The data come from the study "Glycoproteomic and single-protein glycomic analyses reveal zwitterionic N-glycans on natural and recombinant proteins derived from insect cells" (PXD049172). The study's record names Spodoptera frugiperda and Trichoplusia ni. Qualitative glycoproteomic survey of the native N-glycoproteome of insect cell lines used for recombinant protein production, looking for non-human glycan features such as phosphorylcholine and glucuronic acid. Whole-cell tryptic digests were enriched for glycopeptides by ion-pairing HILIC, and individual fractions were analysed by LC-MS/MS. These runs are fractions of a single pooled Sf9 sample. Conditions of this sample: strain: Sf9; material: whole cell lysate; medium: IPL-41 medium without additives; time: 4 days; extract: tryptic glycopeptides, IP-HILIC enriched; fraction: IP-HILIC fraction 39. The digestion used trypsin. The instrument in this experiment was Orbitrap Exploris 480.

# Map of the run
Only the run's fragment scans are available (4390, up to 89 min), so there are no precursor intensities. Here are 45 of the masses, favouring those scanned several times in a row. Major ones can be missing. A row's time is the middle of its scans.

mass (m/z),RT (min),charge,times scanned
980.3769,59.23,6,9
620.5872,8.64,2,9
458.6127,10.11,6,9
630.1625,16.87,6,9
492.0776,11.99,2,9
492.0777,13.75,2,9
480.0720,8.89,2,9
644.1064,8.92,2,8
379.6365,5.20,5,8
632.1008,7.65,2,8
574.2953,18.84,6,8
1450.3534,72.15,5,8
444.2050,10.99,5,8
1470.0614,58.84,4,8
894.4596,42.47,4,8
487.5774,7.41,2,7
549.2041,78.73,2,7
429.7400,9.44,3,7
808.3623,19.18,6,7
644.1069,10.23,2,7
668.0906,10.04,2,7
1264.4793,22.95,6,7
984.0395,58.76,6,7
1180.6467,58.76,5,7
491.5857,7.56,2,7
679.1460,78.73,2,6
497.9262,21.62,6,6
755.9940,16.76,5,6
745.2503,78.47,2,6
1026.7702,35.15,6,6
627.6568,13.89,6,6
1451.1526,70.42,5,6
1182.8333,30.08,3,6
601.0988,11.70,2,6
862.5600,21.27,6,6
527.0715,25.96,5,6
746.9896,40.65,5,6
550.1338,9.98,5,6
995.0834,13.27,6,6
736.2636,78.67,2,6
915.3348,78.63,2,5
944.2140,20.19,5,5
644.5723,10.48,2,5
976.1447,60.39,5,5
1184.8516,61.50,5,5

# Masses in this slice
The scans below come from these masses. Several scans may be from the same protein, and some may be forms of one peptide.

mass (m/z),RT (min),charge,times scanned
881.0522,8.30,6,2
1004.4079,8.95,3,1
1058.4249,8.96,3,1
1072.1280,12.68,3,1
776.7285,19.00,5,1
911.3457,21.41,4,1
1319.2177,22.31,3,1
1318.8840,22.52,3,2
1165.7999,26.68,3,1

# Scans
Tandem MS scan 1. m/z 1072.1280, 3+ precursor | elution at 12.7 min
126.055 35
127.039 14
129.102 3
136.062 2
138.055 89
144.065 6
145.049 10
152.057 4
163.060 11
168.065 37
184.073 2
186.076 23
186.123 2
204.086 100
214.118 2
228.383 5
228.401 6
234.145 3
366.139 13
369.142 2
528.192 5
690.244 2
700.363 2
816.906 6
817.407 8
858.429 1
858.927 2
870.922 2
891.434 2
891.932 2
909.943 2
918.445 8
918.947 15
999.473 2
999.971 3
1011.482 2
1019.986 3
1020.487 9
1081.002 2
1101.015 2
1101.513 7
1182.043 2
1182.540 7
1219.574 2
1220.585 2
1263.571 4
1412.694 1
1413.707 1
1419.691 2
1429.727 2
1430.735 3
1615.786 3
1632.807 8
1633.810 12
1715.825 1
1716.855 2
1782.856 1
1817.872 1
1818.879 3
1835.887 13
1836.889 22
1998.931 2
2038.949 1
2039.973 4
Ranking:
1) NVTVTTNHSIESK plus an N-glycan of composition HexNAc4Hex6 (+1784.634 Da), site not determined - 90%
Ion assignments: {"204.086": "HexNAc oxonium", "138.055": "HexNAc fragment oxonium", "168.065": "HexNAc-2H2O oxonium", "186.076": "HexNAc-H2O oxonium", "1836.889": "Y2 13C", "918.947": "Y2++ 13C", "366.139": "HexHexNAc oxonium", "1835.887": "Y2", "1633.810": "Y1 13C", "1632.807": "Y1", "817.407": "Y1++ 13C", "918.445": "Y2++", "144.065": "HexNAc fragment oxonium", "816.906": "Y1++", "528.192": "Hex2HexNAc oxonium", "129.102": "y1-H2O", "234.145": "y2", "1430.735": "Y0 13C", "214.118": "b2", "1429.727": "Y0", "999.473": "y9-NH3", "186.123": "a2", "700.363": "y6"}

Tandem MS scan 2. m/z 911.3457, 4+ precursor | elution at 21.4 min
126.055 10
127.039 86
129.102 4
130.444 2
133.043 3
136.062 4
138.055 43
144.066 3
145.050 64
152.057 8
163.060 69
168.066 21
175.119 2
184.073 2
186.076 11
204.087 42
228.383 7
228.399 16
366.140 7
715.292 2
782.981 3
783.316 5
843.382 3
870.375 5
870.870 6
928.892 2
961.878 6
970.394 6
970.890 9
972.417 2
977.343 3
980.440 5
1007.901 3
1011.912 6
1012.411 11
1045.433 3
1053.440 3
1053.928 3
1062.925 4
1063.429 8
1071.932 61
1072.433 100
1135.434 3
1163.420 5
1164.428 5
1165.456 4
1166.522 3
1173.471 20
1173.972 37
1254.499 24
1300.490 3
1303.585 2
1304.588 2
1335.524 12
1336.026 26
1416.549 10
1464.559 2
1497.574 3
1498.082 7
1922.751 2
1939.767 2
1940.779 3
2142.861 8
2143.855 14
Ranking:
1) GAC[Carbamidomethyl]DGSYEHWHYN[Glycan:HexNAc2Hex8]STR - 90%
Ion assignments: {"1072.433": "Y1++ 13C", "1071.932": "Y1++", "138.055": "HexNAc fragment oxonium", "204.087": "HexNAc oxonium", "1173.972": "Y2++ 13C", "1336.026": "Y4++ 13C", "1254.499": "Y3++", "168.066": "HexNAc-2H2O oxonium", "1173.471": "Y2++", "2143.855": "Y1 13C", "1335.524": "Y4++", "186.076": "HexNAc-H2O oxonium", "1416.549": "Y5++", "970.890": "Y0++ 13C", "2142.861": "Y1", "366.140": "HexHexNAc oxonium", "970.394": "Y0++", "1164.428": "b10 13C", "1163.420": "b10", "1300.490": "b11", "1940.779": "Y0 13C", "133.043": "C(cam) immonium", "144.066": "HexNAc fragment oxonium", "977.343": "b9", "1939.767": "Y0", "175.119": "y1"}

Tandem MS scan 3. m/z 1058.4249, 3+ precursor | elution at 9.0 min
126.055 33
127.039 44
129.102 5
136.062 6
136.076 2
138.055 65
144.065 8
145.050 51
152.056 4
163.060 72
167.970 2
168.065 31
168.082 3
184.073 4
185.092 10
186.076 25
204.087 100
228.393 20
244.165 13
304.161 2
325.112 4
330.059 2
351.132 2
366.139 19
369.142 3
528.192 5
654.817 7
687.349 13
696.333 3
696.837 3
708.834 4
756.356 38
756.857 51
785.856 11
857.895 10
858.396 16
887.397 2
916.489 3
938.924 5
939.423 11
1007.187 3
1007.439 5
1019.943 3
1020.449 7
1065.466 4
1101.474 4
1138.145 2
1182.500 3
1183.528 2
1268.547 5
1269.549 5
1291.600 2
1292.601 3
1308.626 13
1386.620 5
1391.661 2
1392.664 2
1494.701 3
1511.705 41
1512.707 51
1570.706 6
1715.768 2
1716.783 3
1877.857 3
Ranking:
1) YN[Glycan:HexNAc2Hex9]DTKPC[Carbamidomethyl]SVPK - 90%
Ion assignments: {"204.087": "HexNAc oxonium", "138.055": "HexNAc fragment oxonium", "756.857": "Y1++ 13C", "1512.707": "Y1 13C", "1511.705": "Y1", "756.356": "Y1++", "168.065": "HexNAc-2H2O oxonium", "186.076": "HexNAc-H2O oxonium", "366.139": "HexHexNAc oxonium", "858.396": "Y2++ 13C", "687.349": "y6", "244.165": "y2", "1308.626": "Y0", "857.895": "Y2++", "144.065": "HexNAc fragment oxonium", "654.817": "Y0++", "938.924": "Y3++", "129.102": "y1-H2O", "528.192": "Hex2HexNAc oxonium", "1065.466": "b9", "1019.943": "Y4++", "916.489": "y8", "136.076": "Y immonium"}

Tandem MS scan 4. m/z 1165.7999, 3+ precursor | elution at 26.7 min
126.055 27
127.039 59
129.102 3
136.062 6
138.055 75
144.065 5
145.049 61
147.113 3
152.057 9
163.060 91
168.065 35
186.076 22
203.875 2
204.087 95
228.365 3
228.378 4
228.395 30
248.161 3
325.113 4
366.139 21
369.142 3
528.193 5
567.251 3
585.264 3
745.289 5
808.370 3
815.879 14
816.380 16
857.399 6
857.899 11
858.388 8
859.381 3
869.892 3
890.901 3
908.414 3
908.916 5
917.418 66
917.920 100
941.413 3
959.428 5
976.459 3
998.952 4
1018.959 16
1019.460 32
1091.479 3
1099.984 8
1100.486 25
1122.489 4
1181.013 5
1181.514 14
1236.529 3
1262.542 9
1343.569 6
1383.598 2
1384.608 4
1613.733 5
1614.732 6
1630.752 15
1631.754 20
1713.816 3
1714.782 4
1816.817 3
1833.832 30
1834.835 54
Ranking:
1) TSTASHC[Carbamidomethyl]LTYN[Glycan:HexNAc2Hex9]FTK - 90%
Ion assignments: {"917.920": "Y1++ 13C", "204.087": "HexNAc oxonium", "138.055": "HexNAc fragment oxonium", "917.418": "Y1++", "1834.835": "Y1 13C", "168.065": "HexNAc-2H2O oxonium", "1019.460": "Y2++ 13C", "1833.832": "Y1", "186.076": "HexNAc-H2O oxonium", "366.139": "HexHexNAc oxonium", "1631.754": "Y0 13C", "816.380": "Y0++ 13C", "1018.959": "Y2++", "1630.752": "Y0", "1181.514": "Y4++ 13C", "815.879": "Y0++", "1099.984": "Y3++", "144.065": "HexNAc fragment oxonium", "1181.013": "Y4++", "745.289": "b7", "959.428": "b9", "528.193": "Hex2HexNAc oxonium", "1122.489": "b10", "1384.608": "b12 13C", "129.102": "y1-H2O", "1236.529": "b11", "248.161": "y2", "147.113": "y1", "941.413": "b9-H2O", "585.264": "b6", "567.251": "b6-H2O", "1383.598": "b12"}

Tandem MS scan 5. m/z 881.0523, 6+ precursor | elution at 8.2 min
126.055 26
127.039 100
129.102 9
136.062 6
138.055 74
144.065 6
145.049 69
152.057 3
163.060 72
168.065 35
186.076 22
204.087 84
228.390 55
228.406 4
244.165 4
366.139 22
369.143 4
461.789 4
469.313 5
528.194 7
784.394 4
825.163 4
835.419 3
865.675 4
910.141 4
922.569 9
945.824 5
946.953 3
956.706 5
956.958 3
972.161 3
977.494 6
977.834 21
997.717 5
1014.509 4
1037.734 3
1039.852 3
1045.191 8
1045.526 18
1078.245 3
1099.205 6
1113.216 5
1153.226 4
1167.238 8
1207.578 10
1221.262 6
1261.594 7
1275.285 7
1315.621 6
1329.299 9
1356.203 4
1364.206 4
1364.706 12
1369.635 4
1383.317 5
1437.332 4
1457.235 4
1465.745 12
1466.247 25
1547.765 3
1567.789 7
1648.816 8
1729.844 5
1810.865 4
Ranking: unidentified

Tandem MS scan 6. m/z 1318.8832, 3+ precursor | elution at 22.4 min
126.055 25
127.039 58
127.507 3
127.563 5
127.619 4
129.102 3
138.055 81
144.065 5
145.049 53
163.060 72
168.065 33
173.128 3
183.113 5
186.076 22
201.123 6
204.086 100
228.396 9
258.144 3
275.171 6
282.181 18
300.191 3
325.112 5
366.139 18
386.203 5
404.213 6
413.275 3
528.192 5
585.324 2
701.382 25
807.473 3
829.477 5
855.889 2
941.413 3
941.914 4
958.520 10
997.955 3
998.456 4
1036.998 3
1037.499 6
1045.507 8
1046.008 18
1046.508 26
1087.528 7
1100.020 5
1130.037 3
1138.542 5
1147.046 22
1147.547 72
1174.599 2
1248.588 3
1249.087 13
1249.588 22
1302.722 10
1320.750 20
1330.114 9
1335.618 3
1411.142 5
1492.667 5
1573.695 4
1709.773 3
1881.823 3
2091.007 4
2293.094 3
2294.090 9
Ranking:
1) VTVLGDGN[Glycan:HexNAc2Hex9]C[Carbamidomethyl]TDEKPTVEQK - 90%
Ion assignments: {"204.086": "HexNAc oxonium", "138.055": "HexNAc fragment oxonium", "168.065": "HexNAc-2H2O oxonium", "1046.508": "Y0++ 13C2", "701.382": "y6", "1147.046": "Y1++", "186.076": "HexNAc-H2O oxonium", "282.181": "b3-H2O", "366.139": "HexHexNAc oxonium", "1046.008": "Y0++ 13C", "958.520": "y8", "1045.507": "Y0++", "404.213": "y3", "201.123": "b2", "275.171": "y2", "144.065": "HexNAc fragment oxonium", "829.477": "y7", "183.113": "b2-H2O", "386.203": "y3-H2O", "528.192": "Hex2HexNAc oxonium", "258.144": "y2-NH3", "1248.588": "Y2++", "2293.094": "Y1", "173.128": "a2", "129.102": "y1-H2O", "300.191": "b3", "413.275": "b4", "585.324": "b6", "1174.599": "y10"}

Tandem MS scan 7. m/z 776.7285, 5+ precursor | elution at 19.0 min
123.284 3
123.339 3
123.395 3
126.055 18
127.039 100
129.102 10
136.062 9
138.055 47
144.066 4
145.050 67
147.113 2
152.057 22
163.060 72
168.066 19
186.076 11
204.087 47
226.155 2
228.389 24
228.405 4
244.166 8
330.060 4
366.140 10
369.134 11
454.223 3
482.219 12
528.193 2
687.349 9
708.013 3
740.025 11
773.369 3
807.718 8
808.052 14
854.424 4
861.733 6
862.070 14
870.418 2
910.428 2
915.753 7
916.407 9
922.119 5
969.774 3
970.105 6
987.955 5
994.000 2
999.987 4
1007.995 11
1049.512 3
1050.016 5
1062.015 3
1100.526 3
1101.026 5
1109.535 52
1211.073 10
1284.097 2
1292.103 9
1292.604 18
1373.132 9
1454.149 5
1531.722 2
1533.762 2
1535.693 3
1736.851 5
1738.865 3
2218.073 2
Ranking:
1) C[Carbamidomethyl]AHLPKYN[Glycan:HexNAc2Hex9]DTKPC[Carbamidomethyl]SVPK - 90%
Ion assignments: {"1109.535": "Y1++", "204.087": "HexNAc oxonium", "138.055": "HexNAc fragment oxonium", "168.066": "HexNAc-2H2O oxonium", "1292.604": "Y3++ 13C", "862.070": "Y3+++ 13C", "808.052": "Y2+++ 13C", "482.219": "b4", "369.134": "b3", "186.076": "HexNAc-H2O oxonium", "1007.995": "Y0++", "740.025": "Y1+++", "129.102": "y1-H2O", "366.140": "HexHexNAc oxonium", "1211.073": "Y2++", "1292.103": "Y3++", "1373.132": "Y4++", "687.349": "y6", "244.166": "y2", "807.718": "Y2+++", "915.753": "Y4+++", "970.105": "Y5+++ 13C", "861.733": "Y3+++", "1454.149": "Y5++", "144.066": "HexNAc fragment oxonium", "454.223": "a4", "969.774": "Y5+++", "226.155": "y2-H2O", "147.113": "y1", "1533.762": "y13", "2218.073": "Y1", "528.193": "Hex2HexNAc oxonium"}

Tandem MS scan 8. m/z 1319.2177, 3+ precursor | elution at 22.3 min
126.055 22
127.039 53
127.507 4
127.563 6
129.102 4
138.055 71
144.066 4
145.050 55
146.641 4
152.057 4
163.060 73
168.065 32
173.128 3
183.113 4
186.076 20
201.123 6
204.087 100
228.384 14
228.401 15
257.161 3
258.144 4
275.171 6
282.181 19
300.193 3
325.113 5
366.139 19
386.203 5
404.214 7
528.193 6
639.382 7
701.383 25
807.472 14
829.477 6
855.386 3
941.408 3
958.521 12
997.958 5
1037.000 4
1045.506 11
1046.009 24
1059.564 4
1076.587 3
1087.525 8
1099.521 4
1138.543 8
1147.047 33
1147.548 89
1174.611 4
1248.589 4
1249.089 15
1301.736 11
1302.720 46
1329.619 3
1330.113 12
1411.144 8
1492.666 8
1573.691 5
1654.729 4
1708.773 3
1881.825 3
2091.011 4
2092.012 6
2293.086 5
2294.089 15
Ranking:
1) VTVLGDGN[Glycan:HexNAc2Hex9]C[Carbamidomethyl]TDEKPTVEQK at M+1 - 90%
Ion assignments: {"204.087": "HexNAc oxonium", "1147.548": "Y1++ 13C", "138.055": "HexNAc fragment oxonium", "1147.047": "Y1++", "168.065": "HexNAc-2H2O oxonium", "701.383": "y6", "1046.009": "Y0++ 13C", "186.076": "HexNAc-H2O oxonium", "282.181": "b3-H2O", "366.139": "HexHexNAc oxonium", "1249.089": "Y2++ 13C", "2294.089": "Y1 13C", "1330.113": "Y3++ 13C", "958.521": "y8", "1045.506": "Y0++", "404.214": "y3", "829.477": "y7", "275.171": "y2", "528.193": "Hex2HexNAc oxonium", "201.123": "b2", "2293.086": "Y1", "386.203": "y3-H2O", "1248.589": "Y2++", "183.113": "b2-H2O", "129.102": "y1-H2O", "144.066": "HexNAc fragment oxonium", "258.144": "y2-NH3", "173.128": "a2", "300.193": "b3", "1329.619": "Y3++", "257.161": "y2-H2O"}

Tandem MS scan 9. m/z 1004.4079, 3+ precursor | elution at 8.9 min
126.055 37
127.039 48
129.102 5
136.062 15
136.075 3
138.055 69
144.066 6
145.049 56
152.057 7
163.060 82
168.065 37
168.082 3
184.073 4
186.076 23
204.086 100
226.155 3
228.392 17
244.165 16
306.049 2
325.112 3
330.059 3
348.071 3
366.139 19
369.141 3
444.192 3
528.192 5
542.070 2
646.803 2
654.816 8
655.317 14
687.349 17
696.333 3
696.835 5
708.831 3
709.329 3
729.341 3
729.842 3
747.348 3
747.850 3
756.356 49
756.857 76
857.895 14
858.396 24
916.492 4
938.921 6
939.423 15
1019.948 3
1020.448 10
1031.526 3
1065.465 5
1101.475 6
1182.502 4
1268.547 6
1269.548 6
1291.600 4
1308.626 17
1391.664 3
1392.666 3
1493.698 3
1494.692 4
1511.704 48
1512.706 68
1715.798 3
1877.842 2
Ranking:
1) YN[Glycan:HexNAc2Hex8]DTKPC[Carbamidomethyl]SVPK - 90%
Ion assignments: {"204.086": "HexNAc oxonium", "756.857": "Y1++ 13C", "138.055": "HexNAc fragment oxonium", "1512.706": "Y1 13C", "756.356": "Y1++", "1511.704": "Y1", "168.065": "HexNAc-2H2O oxonium", "858.396": "Y2++ 13C", "186.076": "HexNAc-H2O oxonium", "366.139": "HexHexNAc oxonium", "687.349": "y6", "1308.626": "Y0", "244.165": "y2", "857.895": "Y2++", "654.816": "Y0++", "938.921": "Y3++", "144.066": "HexNAc fragment oxonium", "528.192": "Hex2HexNAc oxonium", "1065.465": "b9", "129.102": "y1-H2O", "916.492": "y8", "1019.948": "Y4++", "136.075": "Y immonium", "1031.526": "y9", "226.155": "y2-H2O", "444.192": "internal PC[Carbamidomethyl]SV"}

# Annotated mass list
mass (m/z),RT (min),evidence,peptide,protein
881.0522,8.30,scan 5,no label,-
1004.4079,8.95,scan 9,YN[Glycan:HexNAc2Hex8]DTKPC[Carbamidomethyl]SVPK,Hemolin (A0A9R0EXC1)
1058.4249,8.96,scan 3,YN[Glycan:HexNAc2Hex9]DTKPC[Carbamidomethyl]SVPK,Hemolin (A0A9R0EXC1)
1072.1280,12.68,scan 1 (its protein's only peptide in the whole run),NVTVTTNHSIESK with an N-glycan of composition HexNAc4Hex6 (+1784.634 Da); the site is not settled,SFRICE_009735 (A0A2H1W1A1) (rests on one peptide)
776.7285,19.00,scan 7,C[Carbamidomethyl]AHLPKYN[Glycan:HexNAc2Hex9]DTKPC[Carbamidomethyl]SVPK,Hemolin (A0A9R0EXC1)
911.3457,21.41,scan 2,GAC[Carbamidomethyl]DGSYEHWHYN[Glycan:HexNAc2Hex8]STR,Hemolin (A0A9R0EXC1)
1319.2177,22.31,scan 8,VTVLGDGN[Glycan:HexNAc2Hex9]C[Carbamidomethyl]TDEKPTVEQK at M+1,Hemolin (A0A9R0EXC1)
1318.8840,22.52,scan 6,VTVLGDGN[Glycan:HexNAc2Hex9]C[Carbamidomethyl]TDEKPTVEQK,Hemolin (A0A9R0EXC1)
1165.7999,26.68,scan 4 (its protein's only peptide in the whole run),TSTASHC[Carbamidomethyl]LTYN[Glycan:HexNAc2Hex9]FTK,SFRICE_010676 (A0A2H1VNR8) (rests on one peptide)

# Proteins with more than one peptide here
- Scans 2, 3, 6, 7, 8 and 9: 4 peptides of Hemolin (LOC118275461, A0A9R0EXC1). These scans cover residues 497-515, 624-640 and 1911-1926 of its 3255 residues.